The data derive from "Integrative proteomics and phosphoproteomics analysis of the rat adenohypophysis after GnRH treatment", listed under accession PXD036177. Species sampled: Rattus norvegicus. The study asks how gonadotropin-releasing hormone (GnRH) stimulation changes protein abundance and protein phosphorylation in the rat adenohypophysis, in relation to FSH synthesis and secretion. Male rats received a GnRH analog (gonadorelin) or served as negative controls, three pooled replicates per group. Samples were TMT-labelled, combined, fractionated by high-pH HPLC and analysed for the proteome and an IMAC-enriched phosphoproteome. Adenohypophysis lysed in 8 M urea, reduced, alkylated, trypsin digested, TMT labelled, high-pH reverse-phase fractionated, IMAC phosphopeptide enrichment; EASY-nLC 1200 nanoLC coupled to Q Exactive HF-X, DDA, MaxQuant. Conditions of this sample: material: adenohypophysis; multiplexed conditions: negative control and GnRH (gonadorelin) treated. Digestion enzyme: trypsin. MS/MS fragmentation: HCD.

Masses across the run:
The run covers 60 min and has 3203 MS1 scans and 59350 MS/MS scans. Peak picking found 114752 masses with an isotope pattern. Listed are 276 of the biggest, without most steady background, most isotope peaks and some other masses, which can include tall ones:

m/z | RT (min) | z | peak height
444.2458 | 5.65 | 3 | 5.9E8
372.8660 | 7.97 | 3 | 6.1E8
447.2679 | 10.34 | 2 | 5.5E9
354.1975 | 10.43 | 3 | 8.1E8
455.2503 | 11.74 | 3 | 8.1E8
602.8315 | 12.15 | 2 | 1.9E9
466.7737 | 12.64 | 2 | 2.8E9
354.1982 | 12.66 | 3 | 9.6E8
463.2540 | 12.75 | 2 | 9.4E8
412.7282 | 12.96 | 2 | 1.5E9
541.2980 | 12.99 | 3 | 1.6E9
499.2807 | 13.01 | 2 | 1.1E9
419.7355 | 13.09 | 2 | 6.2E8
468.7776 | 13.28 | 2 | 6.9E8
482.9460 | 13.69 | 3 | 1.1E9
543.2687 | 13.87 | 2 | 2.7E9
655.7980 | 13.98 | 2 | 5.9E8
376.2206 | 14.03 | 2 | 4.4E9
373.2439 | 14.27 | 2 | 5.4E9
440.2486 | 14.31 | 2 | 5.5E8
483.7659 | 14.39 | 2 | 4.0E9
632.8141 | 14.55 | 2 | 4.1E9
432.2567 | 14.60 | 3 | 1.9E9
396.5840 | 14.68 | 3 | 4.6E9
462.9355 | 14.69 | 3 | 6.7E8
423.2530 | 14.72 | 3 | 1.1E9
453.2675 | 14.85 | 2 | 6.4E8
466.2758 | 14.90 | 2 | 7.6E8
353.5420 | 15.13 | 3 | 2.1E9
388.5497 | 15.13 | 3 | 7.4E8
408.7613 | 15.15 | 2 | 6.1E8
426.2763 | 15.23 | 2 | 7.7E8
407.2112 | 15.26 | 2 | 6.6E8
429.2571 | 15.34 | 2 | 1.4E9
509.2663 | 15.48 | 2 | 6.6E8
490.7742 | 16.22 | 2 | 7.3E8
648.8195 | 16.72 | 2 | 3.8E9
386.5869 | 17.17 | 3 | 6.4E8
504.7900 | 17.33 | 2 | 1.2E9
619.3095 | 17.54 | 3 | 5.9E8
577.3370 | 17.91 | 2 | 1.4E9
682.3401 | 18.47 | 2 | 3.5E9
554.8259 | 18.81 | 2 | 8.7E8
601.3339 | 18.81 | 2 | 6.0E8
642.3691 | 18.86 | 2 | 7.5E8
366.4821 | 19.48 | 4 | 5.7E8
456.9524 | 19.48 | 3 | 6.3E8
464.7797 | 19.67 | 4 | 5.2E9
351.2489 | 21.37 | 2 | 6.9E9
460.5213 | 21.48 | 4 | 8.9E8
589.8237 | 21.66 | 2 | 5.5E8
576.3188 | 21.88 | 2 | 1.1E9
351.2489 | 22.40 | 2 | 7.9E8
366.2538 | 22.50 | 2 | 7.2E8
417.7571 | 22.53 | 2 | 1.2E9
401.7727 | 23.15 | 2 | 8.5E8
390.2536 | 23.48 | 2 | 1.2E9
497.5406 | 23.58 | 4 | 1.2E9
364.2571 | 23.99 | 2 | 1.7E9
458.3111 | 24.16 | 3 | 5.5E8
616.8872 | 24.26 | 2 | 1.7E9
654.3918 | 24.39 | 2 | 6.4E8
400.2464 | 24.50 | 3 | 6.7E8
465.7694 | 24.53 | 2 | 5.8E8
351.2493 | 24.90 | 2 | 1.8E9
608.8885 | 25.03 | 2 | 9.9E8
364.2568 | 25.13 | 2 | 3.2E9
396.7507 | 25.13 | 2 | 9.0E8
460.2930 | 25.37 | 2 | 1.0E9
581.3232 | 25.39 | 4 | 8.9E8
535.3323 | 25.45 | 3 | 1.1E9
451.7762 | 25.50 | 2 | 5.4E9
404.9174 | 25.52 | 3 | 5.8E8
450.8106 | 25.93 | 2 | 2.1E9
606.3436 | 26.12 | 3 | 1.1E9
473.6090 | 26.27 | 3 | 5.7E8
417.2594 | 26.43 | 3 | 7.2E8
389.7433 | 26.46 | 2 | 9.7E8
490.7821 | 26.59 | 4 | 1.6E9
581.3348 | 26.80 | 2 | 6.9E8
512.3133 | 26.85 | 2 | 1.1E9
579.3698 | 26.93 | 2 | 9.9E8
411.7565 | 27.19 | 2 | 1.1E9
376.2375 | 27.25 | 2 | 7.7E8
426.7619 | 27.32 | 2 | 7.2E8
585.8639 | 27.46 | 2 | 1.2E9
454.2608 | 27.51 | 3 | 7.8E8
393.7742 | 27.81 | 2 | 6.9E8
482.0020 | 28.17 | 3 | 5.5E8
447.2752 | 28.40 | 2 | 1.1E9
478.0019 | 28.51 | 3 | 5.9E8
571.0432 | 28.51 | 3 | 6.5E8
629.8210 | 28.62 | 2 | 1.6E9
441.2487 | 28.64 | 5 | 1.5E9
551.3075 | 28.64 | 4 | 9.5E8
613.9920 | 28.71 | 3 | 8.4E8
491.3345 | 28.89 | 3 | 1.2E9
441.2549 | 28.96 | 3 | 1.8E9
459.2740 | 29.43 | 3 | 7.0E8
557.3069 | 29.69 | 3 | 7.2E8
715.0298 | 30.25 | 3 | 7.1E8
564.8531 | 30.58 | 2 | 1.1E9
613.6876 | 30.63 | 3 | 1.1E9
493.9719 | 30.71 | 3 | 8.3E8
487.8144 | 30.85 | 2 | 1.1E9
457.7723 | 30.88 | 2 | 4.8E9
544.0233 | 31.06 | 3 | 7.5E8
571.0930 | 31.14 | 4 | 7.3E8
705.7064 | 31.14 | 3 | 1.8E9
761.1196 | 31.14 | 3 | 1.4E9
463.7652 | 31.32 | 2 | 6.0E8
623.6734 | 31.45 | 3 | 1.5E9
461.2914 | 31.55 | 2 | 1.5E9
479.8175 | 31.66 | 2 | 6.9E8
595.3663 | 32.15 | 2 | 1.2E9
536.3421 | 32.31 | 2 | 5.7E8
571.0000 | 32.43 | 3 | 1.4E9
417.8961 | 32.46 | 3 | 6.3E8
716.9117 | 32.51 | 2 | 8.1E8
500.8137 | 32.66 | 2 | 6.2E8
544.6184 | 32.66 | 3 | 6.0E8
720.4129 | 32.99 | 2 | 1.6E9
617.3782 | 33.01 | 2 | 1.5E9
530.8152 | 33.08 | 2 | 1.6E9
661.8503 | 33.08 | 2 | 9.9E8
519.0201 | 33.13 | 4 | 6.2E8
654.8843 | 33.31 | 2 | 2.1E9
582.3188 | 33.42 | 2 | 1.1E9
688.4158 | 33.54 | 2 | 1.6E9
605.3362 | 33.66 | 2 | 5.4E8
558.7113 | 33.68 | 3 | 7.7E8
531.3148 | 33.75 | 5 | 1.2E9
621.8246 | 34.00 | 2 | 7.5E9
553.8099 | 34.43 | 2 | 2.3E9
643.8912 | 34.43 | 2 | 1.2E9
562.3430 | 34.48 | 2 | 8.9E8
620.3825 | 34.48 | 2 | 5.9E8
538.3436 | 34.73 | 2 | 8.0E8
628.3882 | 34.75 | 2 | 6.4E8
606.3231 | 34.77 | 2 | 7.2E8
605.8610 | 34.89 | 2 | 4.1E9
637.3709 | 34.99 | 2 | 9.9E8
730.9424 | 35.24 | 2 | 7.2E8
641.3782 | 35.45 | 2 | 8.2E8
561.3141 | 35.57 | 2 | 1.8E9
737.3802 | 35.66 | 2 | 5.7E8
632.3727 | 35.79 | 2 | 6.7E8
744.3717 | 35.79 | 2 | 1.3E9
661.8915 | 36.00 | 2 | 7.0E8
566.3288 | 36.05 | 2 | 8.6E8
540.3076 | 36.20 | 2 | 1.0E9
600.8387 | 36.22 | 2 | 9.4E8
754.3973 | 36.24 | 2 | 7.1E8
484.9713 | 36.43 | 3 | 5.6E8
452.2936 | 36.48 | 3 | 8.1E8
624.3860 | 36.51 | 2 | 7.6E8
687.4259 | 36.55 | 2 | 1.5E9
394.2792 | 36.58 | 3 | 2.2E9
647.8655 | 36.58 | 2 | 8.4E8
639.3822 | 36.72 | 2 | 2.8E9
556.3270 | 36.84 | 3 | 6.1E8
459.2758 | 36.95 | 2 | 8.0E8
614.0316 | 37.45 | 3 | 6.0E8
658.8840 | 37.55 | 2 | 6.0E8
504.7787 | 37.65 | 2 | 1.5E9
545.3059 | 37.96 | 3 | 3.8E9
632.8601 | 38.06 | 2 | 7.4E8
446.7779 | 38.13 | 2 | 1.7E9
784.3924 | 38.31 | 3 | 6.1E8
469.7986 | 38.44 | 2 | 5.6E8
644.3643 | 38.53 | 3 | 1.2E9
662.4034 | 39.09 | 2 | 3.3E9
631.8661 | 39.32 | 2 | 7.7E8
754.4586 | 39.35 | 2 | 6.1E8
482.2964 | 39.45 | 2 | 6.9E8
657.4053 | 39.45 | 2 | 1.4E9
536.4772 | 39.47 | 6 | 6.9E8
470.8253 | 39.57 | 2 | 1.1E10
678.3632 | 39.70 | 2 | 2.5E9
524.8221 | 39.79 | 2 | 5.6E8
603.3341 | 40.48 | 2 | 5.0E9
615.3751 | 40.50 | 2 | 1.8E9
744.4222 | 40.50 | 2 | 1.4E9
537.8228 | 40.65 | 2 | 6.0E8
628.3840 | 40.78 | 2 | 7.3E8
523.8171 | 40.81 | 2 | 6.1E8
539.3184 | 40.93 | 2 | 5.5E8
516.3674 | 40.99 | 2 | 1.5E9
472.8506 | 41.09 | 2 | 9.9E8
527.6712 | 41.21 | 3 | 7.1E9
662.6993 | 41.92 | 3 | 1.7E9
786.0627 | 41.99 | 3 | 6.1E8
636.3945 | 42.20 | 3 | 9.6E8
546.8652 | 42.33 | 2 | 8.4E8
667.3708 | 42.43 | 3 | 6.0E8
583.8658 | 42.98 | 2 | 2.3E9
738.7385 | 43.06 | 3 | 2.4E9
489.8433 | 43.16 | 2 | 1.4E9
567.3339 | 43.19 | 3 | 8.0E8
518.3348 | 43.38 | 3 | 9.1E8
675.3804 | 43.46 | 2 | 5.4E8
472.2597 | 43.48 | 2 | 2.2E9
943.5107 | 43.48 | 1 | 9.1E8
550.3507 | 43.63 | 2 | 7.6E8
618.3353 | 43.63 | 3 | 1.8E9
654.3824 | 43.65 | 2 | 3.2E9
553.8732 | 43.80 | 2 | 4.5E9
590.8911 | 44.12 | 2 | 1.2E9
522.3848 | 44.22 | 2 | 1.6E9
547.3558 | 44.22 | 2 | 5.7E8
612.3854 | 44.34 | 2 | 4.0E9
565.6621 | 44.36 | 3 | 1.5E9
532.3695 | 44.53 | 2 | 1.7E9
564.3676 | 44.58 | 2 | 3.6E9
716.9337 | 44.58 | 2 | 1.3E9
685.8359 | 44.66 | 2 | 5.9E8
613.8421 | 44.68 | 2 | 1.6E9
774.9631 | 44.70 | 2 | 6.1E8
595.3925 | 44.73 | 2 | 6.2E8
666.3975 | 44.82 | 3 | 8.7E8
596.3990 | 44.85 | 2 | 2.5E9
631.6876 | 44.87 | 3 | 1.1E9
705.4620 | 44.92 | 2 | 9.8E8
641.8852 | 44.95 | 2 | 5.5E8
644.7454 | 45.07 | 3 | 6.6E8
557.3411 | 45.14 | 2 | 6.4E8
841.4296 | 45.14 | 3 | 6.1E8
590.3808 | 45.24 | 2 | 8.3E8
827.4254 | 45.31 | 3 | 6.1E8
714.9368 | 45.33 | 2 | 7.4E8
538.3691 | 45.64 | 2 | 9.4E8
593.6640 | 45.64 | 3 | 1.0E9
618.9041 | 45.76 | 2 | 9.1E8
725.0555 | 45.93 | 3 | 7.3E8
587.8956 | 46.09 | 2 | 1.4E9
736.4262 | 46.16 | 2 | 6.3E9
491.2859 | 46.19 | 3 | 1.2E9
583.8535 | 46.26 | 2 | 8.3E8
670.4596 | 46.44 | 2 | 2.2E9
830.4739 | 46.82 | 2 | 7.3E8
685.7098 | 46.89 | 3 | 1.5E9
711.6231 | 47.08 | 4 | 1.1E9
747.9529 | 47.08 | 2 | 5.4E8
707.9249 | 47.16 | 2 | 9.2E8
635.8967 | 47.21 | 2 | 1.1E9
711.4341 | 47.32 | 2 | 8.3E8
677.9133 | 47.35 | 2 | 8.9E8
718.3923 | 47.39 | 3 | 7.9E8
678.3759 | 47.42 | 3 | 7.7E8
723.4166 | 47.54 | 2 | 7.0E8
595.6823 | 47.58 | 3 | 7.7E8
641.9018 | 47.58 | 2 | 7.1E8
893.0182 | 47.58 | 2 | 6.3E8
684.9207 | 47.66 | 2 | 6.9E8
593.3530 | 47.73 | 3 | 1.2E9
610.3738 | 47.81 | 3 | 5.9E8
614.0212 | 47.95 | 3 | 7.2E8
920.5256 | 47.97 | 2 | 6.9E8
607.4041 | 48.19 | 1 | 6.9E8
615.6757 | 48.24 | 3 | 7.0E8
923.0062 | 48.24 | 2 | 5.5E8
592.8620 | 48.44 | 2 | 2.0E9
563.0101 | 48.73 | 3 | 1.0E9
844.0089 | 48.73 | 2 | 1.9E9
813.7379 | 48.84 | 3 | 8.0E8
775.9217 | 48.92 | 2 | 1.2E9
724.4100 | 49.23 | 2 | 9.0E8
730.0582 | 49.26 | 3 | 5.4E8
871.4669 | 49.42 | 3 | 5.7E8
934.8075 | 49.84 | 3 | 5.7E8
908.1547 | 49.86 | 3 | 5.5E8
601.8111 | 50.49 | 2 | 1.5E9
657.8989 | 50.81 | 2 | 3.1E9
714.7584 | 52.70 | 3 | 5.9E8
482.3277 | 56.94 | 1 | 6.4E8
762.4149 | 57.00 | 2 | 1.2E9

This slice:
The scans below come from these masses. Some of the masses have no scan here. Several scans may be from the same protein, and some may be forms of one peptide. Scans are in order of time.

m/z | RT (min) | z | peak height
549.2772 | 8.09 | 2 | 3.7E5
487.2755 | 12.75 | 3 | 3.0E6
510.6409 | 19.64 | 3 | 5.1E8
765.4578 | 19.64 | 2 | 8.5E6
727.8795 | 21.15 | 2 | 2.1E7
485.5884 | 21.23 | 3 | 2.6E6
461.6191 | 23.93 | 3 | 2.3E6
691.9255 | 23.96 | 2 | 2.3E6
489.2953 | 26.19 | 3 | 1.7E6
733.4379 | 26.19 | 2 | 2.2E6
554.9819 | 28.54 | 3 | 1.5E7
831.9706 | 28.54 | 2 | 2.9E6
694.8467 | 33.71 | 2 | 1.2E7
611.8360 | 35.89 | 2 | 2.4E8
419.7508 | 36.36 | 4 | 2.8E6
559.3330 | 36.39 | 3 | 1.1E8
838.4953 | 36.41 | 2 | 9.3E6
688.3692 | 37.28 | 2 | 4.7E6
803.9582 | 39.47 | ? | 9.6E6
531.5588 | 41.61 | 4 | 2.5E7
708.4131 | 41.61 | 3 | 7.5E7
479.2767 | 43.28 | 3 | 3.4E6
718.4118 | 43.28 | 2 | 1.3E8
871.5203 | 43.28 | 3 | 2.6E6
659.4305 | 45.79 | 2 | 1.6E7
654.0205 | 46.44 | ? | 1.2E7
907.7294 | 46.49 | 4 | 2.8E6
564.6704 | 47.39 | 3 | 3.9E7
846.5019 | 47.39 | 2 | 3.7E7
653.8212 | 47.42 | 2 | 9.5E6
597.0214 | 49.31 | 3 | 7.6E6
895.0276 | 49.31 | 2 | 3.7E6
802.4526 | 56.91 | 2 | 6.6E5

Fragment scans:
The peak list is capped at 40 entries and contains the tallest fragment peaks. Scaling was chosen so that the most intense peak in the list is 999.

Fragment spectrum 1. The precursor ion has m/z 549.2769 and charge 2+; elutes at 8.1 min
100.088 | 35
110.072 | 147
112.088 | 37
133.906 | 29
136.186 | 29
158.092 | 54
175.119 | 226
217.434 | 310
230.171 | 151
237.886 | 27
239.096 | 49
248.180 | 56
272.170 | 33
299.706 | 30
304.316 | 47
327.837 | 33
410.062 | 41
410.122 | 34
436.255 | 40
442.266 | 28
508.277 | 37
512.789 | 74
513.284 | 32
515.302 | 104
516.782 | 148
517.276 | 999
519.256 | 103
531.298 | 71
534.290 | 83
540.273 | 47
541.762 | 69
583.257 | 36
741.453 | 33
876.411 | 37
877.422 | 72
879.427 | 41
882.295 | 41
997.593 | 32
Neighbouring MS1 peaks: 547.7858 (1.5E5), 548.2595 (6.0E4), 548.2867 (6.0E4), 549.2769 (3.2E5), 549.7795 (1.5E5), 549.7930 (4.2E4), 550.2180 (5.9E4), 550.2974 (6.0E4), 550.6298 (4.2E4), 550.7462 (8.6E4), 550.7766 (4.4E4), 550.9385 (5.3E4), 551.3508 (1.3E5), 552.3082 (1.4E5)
Assigned peaks: nothing assigned
Candidate: none found

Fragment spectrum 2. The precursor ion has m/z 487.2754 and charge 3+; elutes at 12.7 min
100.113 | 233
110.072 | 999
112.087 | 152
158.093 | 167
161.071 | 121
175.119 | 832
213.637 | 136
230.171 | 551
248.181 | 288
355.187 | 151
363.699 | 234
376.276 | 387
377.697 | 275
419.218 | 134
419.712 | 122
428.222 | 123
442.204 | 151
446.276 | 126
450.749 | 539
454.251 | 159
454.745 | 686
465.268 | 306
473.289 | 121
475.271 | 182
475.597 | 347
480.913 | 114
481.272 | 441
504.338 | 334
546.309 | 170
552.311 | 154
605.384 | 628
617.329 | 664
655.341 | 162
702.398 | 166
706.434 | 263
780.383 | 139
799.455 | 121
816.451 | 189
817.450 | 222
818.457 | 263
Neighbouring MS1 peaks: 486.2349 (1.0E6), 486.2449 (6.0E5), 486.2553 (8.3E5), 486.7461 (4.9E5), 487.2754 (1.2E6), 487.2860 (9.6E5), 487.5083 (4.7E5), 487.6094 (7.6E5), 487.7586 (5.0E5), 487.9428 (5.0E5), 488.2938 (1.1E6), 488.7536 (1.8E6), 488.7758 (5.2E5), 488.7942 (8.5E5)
Assigned peaks: {"y1 +K[TMT6plex]": 376.276, "y2 +Q": 504.338, "y3 +T": 605.384, "y4 +T": 706.434, "b3 +[TMT6plex]-C[Carbamidomethyl]LN": 617.329, "b4 2+ +H": 377.697, "b5 2+ +T": 428.222, "b5-H2O 2+": 419.218, "b5-NH3 2+": 419.712, "prec-H2O 3+": 481.272, "H immonium": 110.072, "intact tag": 230.171}
Candidate: [TMT6plex]-C[Carbamidomethyl]LNHTTQK[TMT6plex]
P(correct): 99%
Competing matches: none close
From: Acid ceramidase (Asah1, Q6P7S1)

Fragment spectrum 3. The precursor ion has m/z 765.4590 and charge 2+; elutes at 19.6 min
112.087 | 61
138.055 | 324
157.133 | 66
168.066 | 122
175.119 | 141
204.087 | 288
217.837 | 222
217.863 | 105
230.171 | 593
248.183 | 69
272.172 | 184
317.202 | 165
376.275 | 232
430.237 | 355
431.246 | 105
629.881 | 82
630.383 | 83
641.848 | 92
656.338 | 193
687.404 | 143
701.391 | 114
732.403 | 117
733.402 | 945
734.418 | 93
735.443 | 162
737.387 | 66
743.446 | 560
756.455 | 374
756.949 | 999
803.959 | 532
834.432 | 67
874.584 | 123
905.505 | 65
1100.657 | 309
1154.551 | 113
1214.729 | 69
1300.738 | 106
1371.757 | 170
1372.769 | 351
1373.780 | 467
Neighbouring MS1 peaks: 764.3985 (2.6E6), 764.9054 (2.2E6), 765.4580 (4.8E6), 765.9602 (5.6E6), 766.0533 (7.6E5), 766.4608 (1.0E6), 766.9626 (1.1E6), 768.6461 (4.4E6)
Assigned peaks: {"y1 +R": 175.119, "y2 +P": 272.172, "y4 +GT": 430.237, "y6 +PE": 656.338, "b1 +[TMT6plex]-S": 317.202, "b4 +ISK[TMT6plex]": 874.584, "b6 +PE": 1100.657, "b8 2+ +GT": 629.881, "prec-H2O 2+": 756.455, "prec-NH3 2+": 756.949, "R-NH3 immonium": 112.087, "intact tag": 230.171, "b8 2+ isotope": 630.383}
Candidate: [TMT6plex]-SISK[TMT6plex]PEGTPR
P(correct): 99%
Competing matches: none close
From: Ig gamma-2A chain C region (Igg-2a, P20760)

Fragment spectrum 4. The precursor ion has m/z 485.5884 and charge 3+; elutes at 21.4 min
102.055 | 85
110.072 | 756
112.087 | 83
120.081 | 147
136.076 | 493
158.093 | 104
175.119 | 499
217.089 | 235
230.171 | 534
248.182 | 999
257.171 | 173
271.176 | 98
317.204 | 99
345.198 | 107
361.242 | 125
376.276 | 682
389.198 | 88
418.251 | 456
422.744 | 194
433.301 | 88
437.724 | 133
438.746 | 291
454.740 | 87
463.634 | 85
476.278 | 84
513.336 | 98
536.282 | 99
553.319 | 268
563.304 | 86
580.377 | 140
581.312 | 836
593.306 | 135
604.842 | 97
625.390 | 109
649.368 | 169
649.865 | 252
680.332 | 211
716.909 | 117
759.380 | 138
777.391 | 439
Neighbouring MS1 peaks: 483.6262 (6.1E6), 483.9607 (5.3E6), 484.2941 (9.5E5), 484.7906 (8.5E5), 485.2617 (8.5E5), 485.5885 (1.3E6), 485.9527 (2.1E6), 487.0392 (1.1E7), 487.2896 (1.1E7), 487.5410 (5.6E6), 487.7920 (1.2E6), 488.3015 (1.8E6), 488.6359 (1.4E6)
Assigned peaks: {"y1 +R": 175.119, "y4 +PTY": 536.282, "y5 +G": 593.306, "y6 +S": 680.332, "y7 +P": 777.391, "y7 2+": 389.198, "y8 2+ +P": 437.724, "b1 +[TMT6plex]-S": 317.204, "b2 +T": 418.251, "b3 +Y": 581.312, "y1-NH3": 158.093, "y7-H2O": 759.380, "b3-H2O": 563.304, "a3": 553.319, "R-NH3 immonium": 112.087, "Y immonium": 136.076, "intact tag": 230.171}
Candidate: [TMT6plex]-STYPPSGPTYR
P(correct): 99%
Competing matches: none close
From: Acid ceramidase (Asah1, Q6P7S1)

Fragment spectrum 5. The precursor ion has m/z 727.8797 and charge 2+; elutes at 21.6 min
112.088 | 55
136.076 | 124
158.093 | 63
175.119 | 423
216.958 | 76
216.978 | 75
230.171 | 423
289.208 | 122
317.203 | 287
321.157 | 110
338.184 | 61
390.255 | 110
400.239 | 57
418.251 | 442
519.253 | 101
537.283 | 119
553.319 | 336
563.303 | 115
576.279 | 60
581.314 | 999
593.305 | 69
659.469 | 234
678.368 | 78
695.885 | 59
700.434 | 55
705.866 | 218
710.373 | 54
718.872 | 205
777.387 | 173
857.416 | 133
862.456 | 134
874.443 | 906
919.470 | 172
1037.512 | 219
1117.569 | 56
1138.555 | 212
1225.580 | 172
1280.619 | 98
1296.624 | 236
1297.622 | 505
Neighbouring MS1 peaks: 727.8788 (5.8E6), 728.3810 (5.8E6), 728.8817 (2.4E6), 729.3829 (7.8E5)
Same neutral mass as scan 4, at another charge and at about the same time. Shared peaks include that scan's b1, b2, b3, y1, y5 and y7.
Assigned peaks: {"y1 +R": 175.119, "y2 +Y": 338.184, "y5 +GPT": 593.305, "y7 +PS": 777.387, "y8 +P": 874.443, "y9 +Y": 1037.512, "y9 2+": 519.253, "y10 +T": 1138.555, "b1 +[TMT6plex]-S": 317.203, "b2 +T": 418.251, "b3 +Y": 581.314, "b4 +P": 678.368, "b6 +PS": 862.456, "b7 +G": 919.470, "b9 +PT": 1117.569, "b10 +Y": 1280.619, "y1-NH3": 158.093, "y2-NH3": 321.157, "y5-NH3": 576.279, "y8-NH3": 857.416, "b2-H2O": 400.239, "b3-H2O": 563.303, "a1": 289.208, "a2": 390.255, "a3": 553.319, "prec-H2O 2+": 718.872, "R-NH3 immonium": 112.088, "Y immonium": 136.076, "intact tag": 230.171}
Candidate: [TMT6plex]-STYPPSGPTYR
P(correct): 99%
Competing matches: none close
From: Acid ceramidase (Asah1, Q6P7S1)

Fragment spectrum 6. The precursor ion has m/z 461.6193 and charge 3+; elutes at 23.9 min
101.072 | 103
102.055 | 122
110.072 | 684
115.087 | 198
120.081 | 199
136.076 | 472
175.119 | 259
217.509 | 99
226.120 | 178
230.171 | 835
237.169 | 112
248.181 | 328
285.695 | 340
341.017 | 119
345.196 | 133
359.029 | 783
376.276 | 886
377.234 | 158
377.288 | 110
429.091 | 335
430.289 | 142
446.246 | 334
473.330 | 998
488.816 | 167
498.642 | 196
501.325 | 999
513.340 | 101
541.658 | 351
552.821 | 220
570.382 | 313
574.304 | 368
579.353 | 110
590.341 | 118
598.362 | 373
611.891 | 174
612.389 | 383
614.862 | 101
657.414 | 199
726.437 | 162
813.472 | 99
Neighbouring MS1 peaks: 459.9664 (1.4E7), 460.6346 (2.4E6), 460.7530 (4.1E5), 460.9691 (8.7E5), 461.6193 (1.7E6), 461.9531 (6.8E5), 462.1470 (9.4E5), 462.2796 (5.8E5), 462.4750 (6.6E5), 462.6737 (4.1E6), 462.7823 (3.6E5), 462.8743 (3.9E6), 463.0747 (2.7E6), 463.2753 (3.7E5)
Assigned peaks: {"y1 +K[TMT6plex]": 376.276, "y2 +P": 473.330, "y2 2+": 237.169, "y3 +P": 570.382, "y3 2+": 285.695, "y4 +S": 657.414, "b2 +[TMT6plex]-VT": 430.289, "b3 +A": 501.325, "b5 +PQ": 726.437, "b6 +S": 813.472, "Q immonium": 101.072, "intact tag": 230.171}
Candidate: [TMT6plex]-VTAPQSPPK[TMT6plex]
P(correct): 99%
Competing matches: none close
From: Mitochondrial nucleoid associated protein 1 (Mtnap1, A0A8I6ADE6)

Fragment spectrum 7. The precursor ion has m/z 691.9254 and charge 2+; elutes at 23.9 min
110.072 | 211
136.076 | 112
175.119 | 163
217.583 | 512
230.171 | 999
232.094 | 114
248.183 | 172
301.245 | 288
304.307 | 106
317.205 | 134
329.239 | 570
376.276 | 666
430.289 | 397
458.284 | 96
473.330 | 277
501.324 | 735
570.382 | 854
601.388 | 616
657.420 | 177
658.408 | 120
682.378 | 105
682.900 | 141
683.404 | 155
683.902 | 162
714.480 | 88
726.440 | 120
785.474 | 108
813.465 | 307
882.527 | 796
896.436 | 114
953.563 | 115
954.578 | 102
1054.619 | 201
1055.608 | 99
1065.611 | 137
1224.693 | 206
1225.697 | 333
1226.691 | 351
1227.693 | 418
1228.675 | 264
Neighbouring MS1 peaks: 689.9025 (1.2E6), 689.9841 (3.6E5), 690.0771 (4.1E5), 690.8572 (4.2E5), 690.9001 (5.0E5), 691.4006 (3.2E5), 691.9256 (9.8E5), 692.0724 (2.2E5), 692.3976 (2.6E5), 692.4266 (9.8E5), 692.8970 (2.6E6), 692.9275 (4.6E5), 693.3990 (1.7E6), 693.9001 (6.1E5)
The same neutral mass as scan 6, at another charge and at about the same time. Shared peaks include scan 6's b2, b3, b5, b6, y1, y2, y3 and y4.
Assigned peaks: {"y1 +K[TMT6plex]": 376.276, "y2 +P": 473.330, "y3 +P": 570.382, "y4 +S": 657.420, "y5 +Q": 785.474, "y6 +P": 882.527, "y7 +A": 953.563, "y8 +T": 1054.619, "b1 +[TMT6plex]-V": 329.239, "b2 +T": 430.289, "b3 +A": 501.324, "b5 +PQ": 726.440, "b6 +S": 813.465, "a1": 301.245, "prec-NH3 2+": 683.404, "intact tag": 230.171, "prec-NH3 2+ isotope": 683.902}
Candidate: [TMT6plex]-VTAPQSPPK[TMT6plex]
P(correct): 99%
Competing matches: none close
From: Mitochondrial nucleoid associated protein 1 (Mtnap1, A0A8I6ADE6)

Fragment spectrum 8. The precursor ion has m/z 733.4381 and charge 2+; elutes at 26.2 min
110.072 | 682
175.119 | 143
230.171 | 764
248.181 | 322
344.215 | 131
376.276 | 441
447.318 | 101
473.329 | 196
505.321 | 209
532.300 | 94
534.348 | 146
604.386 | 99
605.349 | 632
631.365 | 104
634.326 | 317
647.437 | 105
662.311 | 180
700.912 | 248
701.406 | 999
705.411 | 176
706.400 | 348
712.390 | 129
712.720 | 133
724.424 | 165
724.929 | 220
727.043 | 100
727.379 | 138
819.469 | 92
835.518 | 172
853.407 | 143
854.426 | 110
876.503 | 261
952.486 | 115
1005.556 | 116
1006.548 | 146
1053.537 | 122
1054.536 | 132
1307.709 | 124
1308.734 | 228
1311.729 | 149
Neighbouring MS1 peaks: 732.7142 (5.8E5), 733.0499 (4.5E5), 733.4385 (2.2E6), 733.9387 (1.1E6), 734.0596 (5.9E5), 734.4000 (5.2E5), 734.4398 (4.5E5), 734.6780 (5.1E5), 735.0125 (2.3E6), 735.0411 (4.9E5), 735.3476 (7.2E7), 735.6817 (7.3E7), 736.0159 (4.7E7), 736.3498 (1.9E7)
Assigned peaks: {"y1 +K[TMT6plex]": 376.276, "y2 +A": 447.318, "y3 +S": 534.348, "y4 +L": 647.437, "y6 +ST": 835.518, "b1 +[TMT6plex]-N": 344.215, "b3 +TS": 532.300, "b4 +V": 631.365, "prec-H2O 2+": 724.424, "prec-NH3 2+": 724.929, "intact tag": 230.171}
Candidate: [TMT6plex]-NTSVSTLSAK[TMT6plex]
P(correct): 99%
Competing matches: none close
From: Probable ATP-dependent RNA helicase DDX20 (Ddx20, F1MAM8)

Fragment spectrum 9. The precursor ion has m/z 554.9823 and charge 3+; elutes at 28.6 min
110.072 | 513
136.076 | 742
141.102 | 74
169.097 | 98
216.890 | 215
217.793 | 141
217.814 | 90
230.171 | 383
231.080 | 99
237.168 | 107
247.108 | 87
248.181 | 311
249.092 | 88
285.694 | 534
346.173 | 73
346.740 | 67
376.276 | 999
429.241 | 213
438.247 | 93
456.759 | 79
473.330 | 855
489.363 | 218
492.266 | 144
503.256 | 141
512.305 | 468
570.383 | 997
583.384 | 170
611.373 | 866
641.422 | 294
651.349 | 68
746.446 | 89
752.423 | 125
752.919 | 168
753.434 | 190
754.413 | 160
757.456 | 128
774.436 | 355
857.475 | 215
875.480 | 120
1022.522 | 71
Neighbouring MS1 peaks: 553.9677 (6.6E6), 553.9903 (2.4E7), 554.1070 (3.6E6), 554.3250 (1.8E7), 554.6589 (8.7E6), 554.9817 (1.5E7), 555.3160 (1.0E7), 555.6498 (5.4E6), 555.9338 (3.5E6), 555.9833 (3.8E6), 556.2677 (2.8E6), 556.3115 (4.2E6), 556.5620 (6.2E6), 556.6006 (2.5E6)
Assigned peaks: {"y1 +K[TMT6plex]": 376.276, "y2 +P": 473.330, "y2 2+": 237.168, "y3 +P": 570.383, "y3 2+": 285.694, "y4 +A": 641.422, "b3 +[TMT6plex]-GPQ": 512.305, "b4 +V": 611.373, "b5 +Y": 774.436, "b6 +T": 875.480, "b7 +M[Oxidation]": 1022.522, "b6-H2O": 857.475, "a5": 746.446, "int AP-CO": 141.102, "int AP": 169.097, "int TM[Oxidation]-H2O": 231.080, "int TM[Oxidation]": 249.092, "Y immonium": 136.076, "intact tag": 230.171}
Candidate: [TMT6plex]-GPQVYTM[Oxidation]APPK[TMT6plex]
P(correct): 99%
Competing matches: none close
From: Ig gamma-2A chain C region (Igg-2a, P20760)

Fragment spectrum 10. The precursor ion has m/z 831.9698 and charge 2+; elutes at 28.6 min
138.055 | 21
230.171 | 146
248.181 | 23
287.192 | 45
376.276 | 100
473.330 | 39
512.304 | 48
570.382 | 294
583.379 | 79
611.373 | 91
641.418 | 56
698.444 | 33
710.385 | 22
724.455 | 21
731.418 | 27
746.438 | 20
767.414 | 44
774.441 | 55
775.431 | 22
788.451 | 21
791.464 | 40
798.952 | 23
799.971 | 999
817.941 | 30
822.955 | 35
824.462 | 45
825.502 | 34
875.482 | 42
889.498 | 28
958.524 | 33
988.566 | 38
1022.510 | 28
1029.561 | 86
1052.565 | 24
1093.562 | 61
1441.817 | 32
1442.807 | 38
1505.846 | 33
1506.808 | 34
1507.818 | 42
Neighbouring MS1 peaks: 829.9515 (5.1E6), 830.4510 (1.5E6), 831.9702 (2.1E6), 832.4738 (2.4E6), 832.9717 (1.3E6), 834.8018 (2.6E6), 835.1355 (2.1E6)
The same neutral mass as scan 9, at another charge and at about the same time. Shared peaks include that scan's b4, b5, b6, b7, y1, y2, y3 and y4.
Assigned peaks: {"y1 +K[TMT6plex]": 376.276, "y2 +P": 473.330, "y3 +P": 570.382, "y4 +A": 641.418, "y5 +M[Oxidation]": 788.451, "y6 +T": 889.498, "y7 +Y": 1052.565, "b1 +[TMT6plex]-G": 287.192, "b3 +PQ": 512.304, "b4 +V": 611.373, "b5 +Y": 774.441, "b6 +T": 875.482, "b7 +M[Oxidation]": 1022.510, "b8 +A": 1093.562, "y5-CH4SO": 724.455, "y6-CH4SO": 825.502, "y7-CH4SO": 988.566, "b7-CH4SO": 958.524, "b8-CH4SO": 1029.561, "a4": 583.379, "a5": 746.438, "prec-CH4SO 2+": 799.971, "prec-H2O 2+": 822.955, "intact tag": 230.171}
Candidate: [TMT6plex]-GPQVYTM[Oxidation]APPK[TMT6plex]
P(correct): 99%
Competing matches: none close
From: Ig gamma-2A chain C region (Igg-2a, P20760)

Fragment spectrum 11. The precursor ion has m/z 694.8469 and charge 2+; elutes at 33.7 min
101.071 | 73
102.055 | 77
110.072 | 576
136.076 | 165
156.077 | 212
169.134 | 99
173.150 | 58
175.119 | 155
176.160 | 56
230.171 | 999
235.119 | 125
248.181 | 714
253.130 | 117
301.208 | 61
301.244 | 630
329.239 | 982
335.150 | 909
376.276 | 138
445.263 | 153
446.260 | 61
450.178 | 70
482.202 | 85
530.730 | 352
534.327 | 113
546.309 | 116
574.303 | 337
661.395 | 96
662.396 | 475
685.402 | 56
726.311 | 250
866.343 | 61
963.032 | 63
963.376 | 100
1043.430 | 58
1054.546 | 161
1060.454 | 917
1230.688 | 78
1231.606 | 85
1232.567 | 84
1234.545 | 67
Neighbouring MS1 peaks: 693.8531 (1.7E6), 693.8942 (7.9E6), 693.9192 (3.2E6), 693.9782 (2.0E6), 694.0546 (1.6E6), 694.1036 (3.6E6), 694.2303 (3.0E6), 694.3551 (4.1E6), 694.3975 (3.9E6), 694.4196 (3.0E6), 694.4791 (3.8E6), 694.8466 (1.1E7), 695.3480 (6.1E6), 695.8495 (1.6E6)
Assigned peaks: {"y1 +R": 175.119, "y2 +C[Carbamidomethyl]": 335.150, "y3 +D": 450.178, "y6 +WTE": 866.343, "y7 2+ +P": 482.202, "y8 +P": 1060.454, "y8 2+": 530.730, "b1 +[TMT6plex]-V": 329.239, "b7": 1054.546, "y8-NH3": 1043.430, "a1": 301.244, "int PPWTED": 726.311, "E immonium": 102.055, "intact tag": 230.171}
Candidate: [TMT6plex]-VPPWTEDC[Carbamidomethyl]R
P(correct): 99%
Competing matches: none close
From: Acid ceramidase (Asah1, Q6P7S1)

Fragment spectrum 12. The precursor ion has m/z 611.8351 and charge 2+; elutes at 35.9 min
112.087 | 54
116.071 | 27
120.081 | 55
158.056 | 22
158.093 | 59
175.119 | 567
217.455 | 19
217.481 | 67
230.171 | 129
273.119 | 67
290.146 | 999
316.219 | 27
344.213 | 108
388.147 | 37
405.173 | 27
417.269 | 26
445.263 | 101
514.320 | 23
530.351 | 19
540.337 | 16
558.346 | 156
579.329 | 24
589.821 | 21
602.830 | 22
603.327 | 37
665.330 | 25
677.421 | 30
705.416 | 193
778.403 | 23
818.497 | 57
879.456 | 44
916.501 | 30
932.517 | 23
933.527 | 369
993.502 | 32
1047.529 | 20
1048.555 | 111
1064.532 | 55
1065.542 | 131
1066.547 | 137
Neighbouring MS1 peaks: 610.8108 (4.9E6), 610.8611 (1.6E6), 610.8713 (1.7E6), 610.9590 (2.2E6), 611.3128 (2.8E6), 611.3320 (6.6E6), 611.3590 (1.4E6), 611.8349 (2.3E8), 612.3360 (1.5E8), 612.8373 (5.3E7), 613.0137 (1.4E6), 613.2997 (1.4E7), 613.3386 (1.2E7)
Assigned peaks: {"y1 +R": 175.119, "y2 +D": 290.146, "y3 +D": 405.173, "y5 +FL": 665.330, "y6 +L": 778.403, "y7 +T": 879.456, "b1 +[TMT6plex]-N": 344.213, "b2 +T": 445.263, "b3 +L": 558.346, "b4 +F": 705.416, "b5 +L": 818.497, "b6 +D": 933.527, "b7 +D": 1048.555, "y1-NH3": 158.093, "y2-NH3": 273.119, "y3-NH3": 388.147, "b3-H2O": 540.337, "b6-NH3": 916.501, "a1": 316.219, "a2": 417.269, "a3": 530.351, "a4": 677.421, "prec-H2O 2+": 602.830, "prec-NH3 2+": 603.327, "R-NH3 immonium": 112.087, "F immonium": 120.081, "intact tag": 230.171}
Candidate: [TMT6plex]-NTLFLDDR
P(correct): 99%
Competing matches: none close
From: Acid ceramidase (Asah1, Q6P7S1)

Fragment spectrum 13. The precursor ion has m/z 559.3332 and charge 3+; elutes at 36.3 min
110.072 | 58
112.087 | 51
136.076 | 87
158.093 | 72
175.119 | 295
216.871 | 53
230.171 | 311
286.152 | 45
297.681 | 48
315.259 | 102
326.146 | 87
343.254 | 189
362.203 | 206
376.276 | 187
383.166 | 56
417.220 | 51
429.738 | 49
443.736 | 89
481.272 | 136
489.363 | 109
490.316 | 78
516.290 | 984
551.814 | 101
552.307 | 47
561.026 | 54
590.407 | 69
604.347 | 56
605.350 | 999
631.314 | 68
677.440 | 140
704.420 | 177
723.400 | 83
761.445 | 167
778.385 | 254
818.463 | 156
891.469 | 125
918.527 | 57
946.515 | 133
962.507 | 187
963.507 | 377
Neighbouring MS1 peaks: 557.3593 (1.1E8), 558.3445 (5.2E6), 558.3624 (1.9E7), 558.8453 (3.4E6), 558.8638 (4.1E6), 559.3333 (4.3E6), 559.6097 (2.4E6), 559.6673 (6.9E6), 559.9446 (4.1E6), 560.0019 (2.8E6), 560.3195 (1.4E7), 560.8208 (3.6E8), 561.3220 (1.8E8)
Assigned peaks: {"y1 +K[TMT6plex]": 376.276, "y2 +L": 489.363, "y3 +T": 590.407, "y4 +S": 677.440, "b2 +[TMT6plex]-NH": 481.272, "b3 2+ +L": 297.681, "b4 +E": 723.400, "b4 2+": 362.203, "b5 2+ +Y": 443.736, "H immonium": 110.072, "Y immonium": 136.076, "intact tag": 230.171}
Candidate: [TMT6plex]-NHLEYLSTLK[TMT6plex]
P(correct): 99%
Competing matches: none close
From: Amino acid transporter heavy chain SLC3A2 (Slc3a2, Q794F9)

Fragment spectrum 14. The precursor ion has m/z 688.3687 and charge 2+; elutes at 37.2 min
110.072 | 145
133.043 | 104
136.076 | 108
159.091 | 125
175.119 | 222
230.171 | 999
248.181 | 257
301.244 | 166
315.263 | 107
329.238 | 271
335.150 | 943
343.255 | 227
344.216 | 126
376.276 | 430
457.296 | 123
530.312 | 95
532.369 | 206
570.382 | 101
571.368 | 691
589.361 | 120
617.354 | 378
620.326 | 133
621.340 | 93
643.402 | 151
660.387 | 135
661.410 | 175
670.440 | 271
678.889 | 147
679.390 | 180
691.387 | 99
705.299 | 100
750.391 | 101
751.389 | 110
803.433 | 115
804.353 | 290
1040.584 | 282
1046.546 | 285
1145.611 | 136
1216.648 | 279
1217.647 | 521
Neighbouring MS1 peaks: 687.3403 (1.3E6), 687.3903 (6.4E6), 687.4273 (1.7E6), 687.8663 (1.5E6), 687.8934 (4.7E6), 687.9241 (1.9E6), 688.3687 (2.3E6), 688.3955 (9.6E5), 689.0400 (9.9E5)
Assigned peaks: {"y1 +R": 175.119, "y2 +C[Carbamidomethyl]": 335.150, "y6": 705.299, "b1 +[TMT6plex]-L": 343.255, "b3 +LD": 571.368, "b4 +V": 670.440, "b8": 1040.584, "a1": 315.263, "C(cam) immonium": 133.043, "intact tag": 230.171}
Candidate: [TMT6plex]-LLDVPTGDC[Carbamidomethyl]R at M+1
P(correct): 99%
Competing matches: none close
From: Mitochondrial nucleoid associated protein 1 (Mtnap1, A0A8I6ADE6)

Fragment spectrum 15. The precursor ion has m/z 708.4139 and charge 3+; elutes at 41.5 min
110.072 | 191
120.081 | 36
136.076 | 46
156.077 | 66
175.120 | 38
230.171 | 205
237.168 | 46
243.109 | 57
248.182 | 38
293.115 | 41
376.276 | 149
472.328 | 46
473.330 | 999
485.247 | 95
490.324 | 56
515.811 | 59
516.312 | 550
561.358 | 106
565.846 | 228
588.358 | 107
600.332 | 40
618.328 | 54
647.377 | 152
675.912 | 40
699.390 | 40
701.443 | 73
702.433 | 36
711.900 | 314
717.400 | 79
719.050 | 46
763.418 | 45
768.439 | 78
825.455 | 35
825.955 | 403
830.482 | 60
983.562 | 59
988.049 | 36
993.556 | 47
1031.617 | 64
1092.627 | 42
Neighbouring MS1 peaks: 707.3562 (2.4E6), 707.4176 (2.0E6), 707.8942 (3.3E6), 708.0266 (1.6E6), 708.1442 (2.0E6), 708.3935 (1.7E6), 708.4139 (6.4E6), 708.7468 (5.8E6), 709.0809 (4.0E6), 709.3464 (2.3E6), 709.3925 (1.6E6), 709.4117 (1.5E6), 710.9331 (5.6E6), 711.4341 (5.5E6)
Assigned peaks: {"y1 +K[TMT6plex]": 376.276, "y2 +P": 473.330, "y2 2+": 237.168, "y3 +D": 588.358, "y4 +L": 701.443, "y5 +E": 830.482, "y6 +Y": 993.556, "b5": 1031.617, "b5 2+": 516.312, "b6 2+ +V": 565.846, "b7 2+ +Y": 647.377, "b8 2+ +E": 711.900, "b9 2+ +L": 768.439, "b10 2+ +D": 825.955, "int YE": 293.115, "Y immonium": 136.076, "intact tag": 230.171}
Candidate: [TMT6plex]-K[TMT6plex]ESLDVYELDPK[TMT6plex]
P(correct): 99%
Competing matches: none close
From: Acid ceramidase (Asah1, Q6P7S1)

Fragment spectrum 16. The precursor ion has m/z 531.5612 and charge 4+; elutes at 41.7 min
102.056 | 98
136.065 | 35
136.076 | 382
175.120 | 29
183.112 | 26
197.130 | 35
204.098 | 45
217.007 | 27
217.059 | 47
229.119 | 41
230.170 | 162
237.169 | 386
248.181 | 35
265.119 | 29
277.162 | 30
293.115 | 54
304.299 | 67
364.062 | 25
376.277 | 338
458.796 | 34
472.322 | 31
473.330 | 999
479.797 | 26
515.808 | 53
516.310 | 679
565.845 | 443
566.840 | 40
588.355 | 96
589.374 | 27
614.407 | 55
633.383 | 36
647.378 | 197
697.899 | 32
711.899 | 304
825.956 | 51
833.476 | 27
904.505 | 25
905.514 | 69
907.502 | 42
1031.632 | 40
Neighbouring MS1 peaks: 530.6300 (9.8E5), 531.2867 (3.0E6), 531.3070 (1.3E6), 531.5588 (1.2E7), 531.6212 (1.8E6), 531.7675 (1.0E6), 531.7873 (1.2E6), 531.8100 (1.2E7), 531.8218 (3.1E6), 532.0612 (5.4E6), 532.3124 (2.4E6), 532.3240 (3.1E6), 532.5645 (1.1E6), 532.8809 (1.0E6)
Same neutral mass as scan 15, in a different charge state and at about the same time. Shared peaks include scan 15's b6 2+, b7 2+, b8 2+, b10 2+, y1, y2, y2 2+ and y3.
Assigned peaks: {"y1 +K[TMT6plex]": 376.277, "y2 +P": 473.330, "y2 2+": 237.169, "y3 +D": 588.355, "b4 2+": 458.796, "b5 2+ +D": 516.310, "b6 2+ +V": 565.845, "b7 2+ +Y": 647.378, "b8 2+ +E": 711.899, "b10 2+ +LD": 825.956, "int LD": 229.119, "int YE-CO": 265.119, "int YE": 293.115, "E immonium": 102.056, "Y immonium": 136.076, "intact tag": 230.170}
Candidate: [TMT6plex]-K[TMT6plex]ESLDVYELDPK[TMT6plex]
P(correct): 99%
Competing matches: none close
From: Acid ceramidase (Asah1, Q6P7S1)

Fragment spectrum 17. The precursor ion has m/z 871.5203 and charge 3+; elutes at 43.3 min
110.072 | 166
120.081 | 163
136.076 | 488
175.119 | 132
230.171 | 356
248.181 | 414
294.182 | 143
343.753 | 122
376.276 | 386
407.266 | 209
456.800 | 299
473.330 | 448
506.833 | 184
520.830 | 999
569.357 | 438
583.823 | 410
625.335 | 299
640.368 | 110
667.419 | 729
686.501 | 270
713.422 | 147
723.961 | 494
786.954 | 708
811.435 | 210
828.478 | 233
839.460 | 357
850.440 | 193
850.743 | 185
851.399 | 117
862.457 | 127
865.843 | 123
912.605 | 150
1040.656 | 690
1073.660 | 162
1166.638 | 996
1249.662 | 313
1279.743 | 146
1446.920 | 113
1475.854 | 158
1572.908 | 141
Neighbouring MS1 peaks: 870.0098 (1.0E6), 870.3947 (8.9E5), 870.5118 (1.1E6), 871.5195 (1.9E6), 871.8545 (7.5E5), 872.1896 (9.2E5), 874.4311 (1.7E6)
Assigned peaks: {"y1 +K[TMT6plex]": 376.276, "y9 2+": 667.419, "y10 +I": 1446.920, "y10 2+": 723.961, "b11": 1166.638, "b11 2+": 583.823, "b12 +I": 1279.743, "b12 2+": 640.368, "prec-NH3 3+": 865.843, "intact tag": 230.171}
Candidate: AIPLGRC[Carbamidomethyl]GLDLIVQAK[TMT6plex]SGTGK[TMT6plex]
P(correct): 55%
Competing matches: none close
From: Probable ATP-dependent RNA helicase DDX20 (Ddx20, F1MAM8), if the peptide is right

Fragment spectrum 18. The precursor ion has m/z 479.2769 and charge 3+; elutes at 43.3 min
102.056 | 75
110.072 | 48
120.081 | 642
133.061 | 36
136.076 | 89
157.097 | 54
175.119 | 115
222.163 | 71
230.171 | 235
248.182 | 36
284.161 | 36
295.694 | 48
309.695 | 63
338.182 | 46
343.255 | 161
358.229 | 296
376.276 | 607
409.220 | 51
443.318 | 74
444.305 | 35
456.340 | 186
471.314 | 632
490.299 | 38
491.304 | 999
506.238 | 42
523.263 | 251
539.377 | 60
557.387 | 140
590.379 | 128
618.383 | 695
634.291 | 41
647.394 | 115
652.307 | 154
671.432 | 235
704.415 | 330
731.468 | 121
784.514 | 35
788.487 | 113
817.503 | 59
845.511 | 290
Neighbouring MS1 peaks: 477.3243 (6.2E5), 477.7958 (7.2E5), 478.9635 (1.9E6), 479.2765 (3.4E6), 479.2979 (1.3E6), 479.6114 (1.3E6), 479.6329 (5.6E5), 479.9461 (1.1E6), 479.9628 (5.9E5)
Assigned peaks: {"y1 +R": 175.119, "y2 +Y": 338.182, "y3 +A": 409.220, "y4 +N": 523.263, "y5 +E": 652.307, "b1 +[TMT6plex]-I": 343.255, "b2 +I": 456.340, "b3 +T": 557.387, "b4 +N": 671.432, "b5 +L": 784.514, "y4-NH3": 506.238, "y5-H2O": 634.291, "b3-H2O": 539.377, "E immonium": 102.056, "Y immonium": 136.076, "intact tag": 230.171}
Candidate: [TMT6plex]-IITNLENAYR
P(correct): 99%
Competing matches: none close
From: Beta-hexosaminidase subunit beta (Hexb, Q6AXR4)
Further peaks fit a co-eluting peptide: [TMT6plex]-QIFLGGVDK[TMT6plex]/3 at m/z 478.96, with y1 376.276, b2 471.314, y2 491.304, b3 618.383, y4 647.394, y5 704.415, b4 731.468, b5 788.487, y6 817.503, b6 845.511

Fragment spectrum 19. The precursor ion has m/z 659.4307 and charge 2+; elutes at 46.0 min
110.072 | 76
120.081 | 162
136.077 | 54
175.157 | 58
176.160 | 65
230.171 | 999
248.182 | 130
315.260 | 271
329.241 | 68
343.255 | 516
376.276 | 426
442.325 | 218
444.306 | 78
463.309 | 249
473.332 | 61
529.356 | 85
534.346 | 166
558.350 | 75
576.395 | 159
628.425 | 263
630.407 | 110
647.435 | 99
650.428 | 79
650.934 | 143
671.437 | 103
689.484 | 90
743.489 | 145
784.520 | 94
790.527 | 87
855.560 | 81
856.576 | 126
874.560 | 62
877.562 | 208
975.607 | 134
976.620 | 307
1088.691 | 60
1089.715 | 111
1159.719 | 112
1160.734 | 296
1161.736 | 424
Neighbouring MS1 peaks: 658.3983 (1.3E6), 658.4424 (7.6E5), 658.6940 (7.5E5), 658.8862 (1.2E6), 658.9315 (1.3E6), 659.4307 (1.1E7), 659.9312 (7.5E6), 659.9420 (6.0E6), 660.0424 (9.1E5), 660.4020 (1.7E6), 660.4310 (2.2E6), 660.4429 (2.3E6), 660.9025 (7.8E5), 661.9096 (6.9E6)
Assigned peaks: {"y1 +K[TMT6plex]": 376.276, "y2 +S": 463.309, "y3 +A": 534.346, "y4 +L": 647.435, "y6 +NL": 874.560, "y7 +T": 975.607, "b1 +[TMT6plex]-L": 343.255, "b2 +T": 444.306, "b3 +N": 558.350, "b4 +L": 671.437, "b5 +L": 784.520, "b6 +A": 855.560, "y4-NH3": 630.407, "y5-NH3": 743.489, "a1": 315.260, "prec-H2O 2+": 650.428, "intact tag": 230.171}
Candidate: [TMT6plex]-LTNLLASK[TMT6plex]
P(correct): 99%
Competing matches: none close
From: Tetratricopeptide repeat protein 5 (Ttc5, Q5BK48)

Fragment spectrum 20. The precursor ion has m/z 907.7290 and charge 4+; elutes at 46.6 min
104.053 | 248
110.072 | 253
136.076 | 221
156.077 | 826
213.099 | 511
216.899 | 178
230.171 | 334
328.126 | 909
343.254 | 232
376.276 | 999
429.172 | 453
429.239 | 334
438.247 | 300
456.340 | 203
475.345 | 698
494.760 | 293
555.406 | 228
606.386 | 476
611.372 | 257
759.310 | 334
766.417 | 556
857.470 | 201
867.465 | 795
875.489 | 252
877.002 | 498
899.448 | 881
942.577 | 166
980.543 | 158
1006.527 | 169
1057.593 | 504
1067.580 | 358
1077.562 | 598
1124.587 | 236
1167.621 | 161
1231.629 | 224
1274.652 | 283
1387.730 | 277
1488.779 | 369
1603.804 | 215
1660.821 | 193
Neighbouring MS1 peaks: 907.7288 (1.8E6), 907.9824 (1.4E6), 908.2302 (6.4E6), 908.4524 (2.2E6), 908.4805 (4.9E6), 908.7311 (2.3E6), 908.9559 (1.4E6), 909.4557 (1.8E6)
Compared with scan 9, this peptide measures about 1964.96 Da heavier. Shared peaks include scan 9's b4, b6 and y1.
Assigned peaks: {"y1 +K[TMT6plex]": 376.276, "y2 +V": 475.345, "y3 +M": 606.386, "y4 +C[Carbamidomethyl]": 766.417, "y5 +T": 867.465, "y6 +I": 980.543, "y7 +S": 1067.580, "b4": 611.372, "b6 +YT": 875.489, "b7 +M": 1006.527, "b8 +A": 1077.562, "b18 2+": 1231.629, "b6-H2O": 857.470, "M immonium": 104.053, "Y immonium": 136.076, "intact tag": 230.171}
Candidate: [TMT6plex]-GPQVYTMAPPK[TMT6plex]EEMTQSQVSITC[Carbamidomethyl]MVK[TMT6plex]
P(correct): 90%
Competing matches: none close
From: Ig gamma-2A chain C region (Igg-2a, P20760)

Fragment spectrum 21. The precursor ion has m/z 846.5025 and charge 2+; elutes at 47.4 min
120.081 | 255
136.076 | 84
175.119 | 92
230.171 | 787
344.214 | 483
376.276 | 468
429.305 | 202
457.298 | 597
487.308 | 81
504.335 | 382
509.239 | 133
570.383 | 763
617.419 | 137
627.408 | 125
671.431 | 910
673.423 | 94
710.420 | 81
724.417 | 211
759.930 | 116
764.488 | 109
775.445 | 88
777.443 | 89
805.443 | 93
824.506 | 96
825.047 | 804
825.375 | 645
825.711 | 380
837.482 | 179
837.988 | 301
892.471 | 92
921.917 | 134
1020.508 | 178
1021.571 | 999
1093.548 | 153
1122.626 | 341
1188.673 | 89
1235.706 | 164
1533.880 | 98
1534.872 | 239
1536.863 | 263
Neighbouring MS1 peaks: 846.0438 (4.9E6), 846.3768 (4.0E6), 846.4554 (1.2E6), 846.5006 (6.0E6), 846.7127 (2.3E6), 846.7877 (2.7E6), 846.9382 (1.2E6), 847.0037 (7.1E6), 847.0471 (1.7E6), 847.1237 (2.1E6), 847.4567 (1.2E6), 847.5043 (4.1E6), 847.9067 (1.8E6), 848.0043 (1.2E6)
Assigned peaks: {"y1 +K[TMT6plex]": 376.276, "y2 +Q": 504.335, "y3 +I": 617.419, "y4 +F": 764.488, "y6 +PC[Carbamidomethyl]": 1021.571, "y7 +T": 1122.626, "y8 +L": 1235.706, "b1 +[TMT6plex]-N": 344.214, "b2 +L": 457.298, "b3 +L": 570.383, "b4 +T": 671.431, "b8": 1188.673, "y2-NH3": 487.308, "a2": 429.305, "prec-NH3 2+": 837.988, "F immonium": 120.081, "intact tag": 230.171}
Candidate: [TMT6plex]-NLLTPC[Carbamidomethyl]FIQK[TMT6plex]
P(correct): 99%
Competing matches: none close
From: Beta-hexosaminidase subunit beta (Hexb, Q6AXR4)

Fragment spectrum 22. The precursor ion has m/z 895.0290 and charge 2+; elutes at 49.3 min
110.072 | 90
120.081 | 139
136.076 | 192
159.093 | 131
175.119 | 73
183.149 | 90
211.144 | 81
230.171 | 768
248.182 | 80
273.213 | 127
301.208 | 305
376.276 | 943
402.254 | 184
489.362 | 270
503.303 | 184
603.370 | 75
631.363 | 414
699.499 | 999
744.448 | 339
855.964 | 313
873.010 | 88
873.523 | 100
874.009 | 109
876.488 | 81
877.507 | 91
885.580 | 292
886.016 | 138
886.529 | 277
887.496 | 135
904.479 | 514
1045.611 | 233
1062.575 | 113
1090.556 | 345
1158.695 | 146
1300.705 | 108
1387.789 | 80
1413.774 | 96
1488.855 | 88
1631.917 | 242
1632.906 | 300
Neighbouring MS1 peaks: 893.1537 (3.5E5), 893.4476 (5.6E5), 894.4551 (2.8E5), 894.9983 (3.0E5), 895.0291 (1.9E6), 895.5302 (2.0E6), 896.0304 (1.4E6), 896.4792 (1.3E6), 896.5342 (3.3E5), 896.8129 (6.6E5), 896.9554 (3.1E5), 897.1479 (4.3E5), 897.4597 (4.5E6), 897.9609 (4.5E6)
Assigned peaks: {"y1 +K[TMT6plex]": 376.276, "y2 +L": 489.362, "y4 +PL": 699.499, "y5 +W": 885.580, "y6 +C[Carbamidomethyl]": 1045.611, "y7 +L": 1158.695, "y9 +TQ": 1387.789, "y10 +T": 1488.855, "b1 +[TMT6plex]-A": 301.208, "b2 +T": 402.254, "b3 +T": 503.303, "b4 +Q": 631.363, "b5 +L": 744.448, "b6 +C[Carbamidomethyl]": 904.479, "b7 +W": 1090.556, "b9 +PL": 1300.705, "b10 +L": 1413.774, "a1": 273.213, "a4": 603.370, "a6": 876.488, "prec-H2O 2+": 886.016, "int PL-CO": 183.149, "int PL": 211.144, "W immonium": 159.093, "intact tag": 230.171}
Candidate: [TMT6plex]-ATTQLC[Carbamidomethyl]WPLLK[TMT6plex]
P(correct): 99%
Competing matches: none close
From: Exportin-5 (Xpo5, A0A8I6AKL8)

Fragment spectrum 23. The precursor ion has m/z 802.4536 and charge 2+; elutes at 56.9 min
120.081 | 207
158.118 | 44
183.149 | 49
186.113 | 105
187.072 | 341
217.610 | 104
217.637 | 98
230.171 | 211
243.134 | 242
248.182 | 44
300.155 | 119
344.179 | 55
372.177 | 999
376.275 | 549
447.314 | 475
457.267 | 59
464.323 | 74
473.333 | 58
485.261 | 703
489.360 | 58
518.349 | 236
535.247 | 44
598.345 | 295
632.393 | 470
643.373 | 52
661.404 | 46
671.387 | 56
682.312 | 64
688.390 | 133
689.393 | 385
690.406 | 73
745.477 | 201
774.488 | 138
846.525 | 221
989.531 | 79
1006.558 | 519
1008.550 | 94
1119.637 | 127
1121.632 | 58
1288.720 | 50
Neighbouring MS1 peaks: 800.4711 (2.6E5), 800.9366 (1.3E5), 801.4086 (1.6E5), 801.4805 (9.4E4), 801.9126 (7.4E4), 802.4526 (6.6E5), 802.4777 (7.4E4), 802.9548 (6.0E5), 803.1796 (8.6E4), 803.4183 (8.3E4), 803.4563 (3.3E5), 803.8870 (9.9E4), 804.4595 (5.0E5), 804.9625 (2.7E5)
Assigned peaks: nothing assigned
Candidate: no confident match

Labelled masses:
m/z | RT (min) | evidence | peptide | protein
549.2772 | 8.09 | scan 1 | unassigned | -
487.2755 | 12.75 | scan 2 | [TMT6plex]-C[Carbamidomethyl]LNHTTQK[TMT6plex] | Asah1
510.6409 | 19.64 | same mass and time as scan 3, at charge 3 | [TMT6plex]-SISK[TMT6plex]PEGTPR | Igg-2a
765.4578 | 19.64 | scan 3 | [TMT6plex]-SISK[TMT6plex]PEGTPR | Igg-2a
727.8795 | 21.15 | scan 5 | [TMT6plex]-STYPPSGPTYR | Asah1
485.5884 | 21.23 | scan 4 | [TMT6plex]-STYPPSGPTYR | Asah1
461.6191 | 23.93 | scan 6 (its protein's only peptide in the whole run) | [TMT6plex]-VTAPQSPPK[TMT6plex] | Mtnap1 (rests on one peptide)
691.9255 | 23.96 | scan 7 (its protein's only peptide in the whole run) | [TMT6plex]-VTAPQSPPK[TMT6plex] | Mtnap1 (rests on one peptide)
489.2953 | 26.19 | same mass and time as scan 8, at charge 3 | [TMT6plex]-NTSVSTLSAK[TMT6plex] | Ddx20
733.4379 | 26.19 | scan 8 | [TMT6plex]-NTSVSTLSAK[TMT6plex] | Ddx20
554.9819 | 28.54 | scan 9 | [TMT6plex]-GPQVYTM[Oxidation]APPK[TMT6plex] | Igg-2a
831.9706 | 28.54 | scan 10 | [TMT6plex]-GPQVYTM[Oxidation]APPK[TMT6plex] | Igg-2a
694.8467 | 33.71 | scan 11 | [TMT6plex]-VPPWTEDC[Carbamidomethyl]R | Asah1
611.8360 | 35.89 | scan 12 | [TMT6plex]-NTLFLDDR | Asah1
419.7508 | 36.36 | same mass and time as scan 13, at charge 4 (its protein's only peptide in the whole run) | [TMT6plex]-NHLEYLSTLK[TMT6plex] | Slc3a2 (rests on one peptide)
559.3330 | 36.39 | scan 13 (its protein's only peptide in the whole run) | [TMT6plex]-NHLEYLSTLK[TMT6plex] | Slc3a2 (rests on one peptide)
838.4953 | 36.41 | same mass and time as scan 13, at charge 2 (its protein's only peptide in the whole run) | [TMT6plex]-NHLEYLSTLK[TMT6plex] | Slc3a2 (rests on one peptide)
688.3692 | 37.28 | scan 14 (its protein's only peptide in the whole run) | [TMT6plex]-LLDVPTGDC[Carbamidomethyl]R at M+1 | Mtnap1 (rests on one peptide)
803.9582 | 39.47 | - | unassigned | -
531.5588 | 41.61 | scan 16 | [TMT6plex]-K[TMT6plex]ESLDVYELDPK[TMT6plex] | Asah1
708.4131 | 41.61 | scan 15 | [TMT6plex]-K[TMT6plex]ESLDVYELDPK[TMT6plex] | Asah1
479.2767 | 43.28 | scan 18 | [TMT6plex]-IITNLENAYR | Hexb
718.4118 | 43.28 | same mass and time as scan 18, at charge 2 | [TMT6plex]-IITNLENAYR | Hexb
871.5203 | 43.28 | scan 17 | AIPLGRC[Carbamidomethyl]GLDLIVQAK[TMT6plex]SGTGK[TMT6plex] (uncertain) | Ddx20, if the peptide is right
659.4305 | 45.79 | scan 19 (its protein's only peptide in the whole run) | [TMT6plex]-LTNLLASK[TMT6plex] | Ttc5 (rests on one peptide)
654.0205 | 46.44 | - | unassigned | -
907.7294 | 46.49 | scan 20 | [TMT6plex]-GPQVYTMAPPK[TMT6plex]EEMTQSQVSITC[Carbamidomethyl]MVK[TMT6plex] | Igg-2a
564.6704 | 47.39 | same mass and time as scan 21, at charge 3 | [TMT6plex]-NLLTPC[Carbamidomethyl]FIQK[TMT6plex] | Hexb
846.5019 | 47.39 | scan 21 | [TMT6plex]-NLLTPC[Carbamidomethyl]FIQK[TMT6plex] | Hexb
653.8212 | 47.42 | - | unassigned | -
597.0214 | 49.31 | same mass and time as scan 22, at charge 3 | [TMT6plex]-ATTQLC[Carbamidomethyl]WPLLK[TMT6plex] | Xpo5
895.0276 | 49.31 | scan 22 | [TMT6plex]-ATTQLC[Carbamidomethyl]WPLLK[TMT6plex] | Xpo5
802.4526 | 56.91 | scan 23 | unassigned | -

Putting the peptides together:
- Scans 2, 4, 5, 11, 12, 15 and 16: 5 peptides of Acid ceramidase (Asah1, Q6P7S1). These scans cover residues 23-31, 33-43, 298-309, 325-332 and 339-346 of its 394 residues.
- Scans 3, 9, 10 and 20: 3 peptides of Ig gamma-2A chain C region (Igg-2a, P20760). These scans cover residues 210-245 of its 322 residues.
- Scans 6, 7 and 14: 2 peptides of Mitochondrial nucleoid associated protein 1 (Mtnap1, A0A8I6ADE6). These scans cover residues 125-133 and 204-213 of its 545 residues.
- Scans 18 and 21: 2 peptides of Beta-hexosaminidase subunit beta (Hexb, Q6AXR4). These scans cover residues 282-291 and 496-505 of its 537 residues.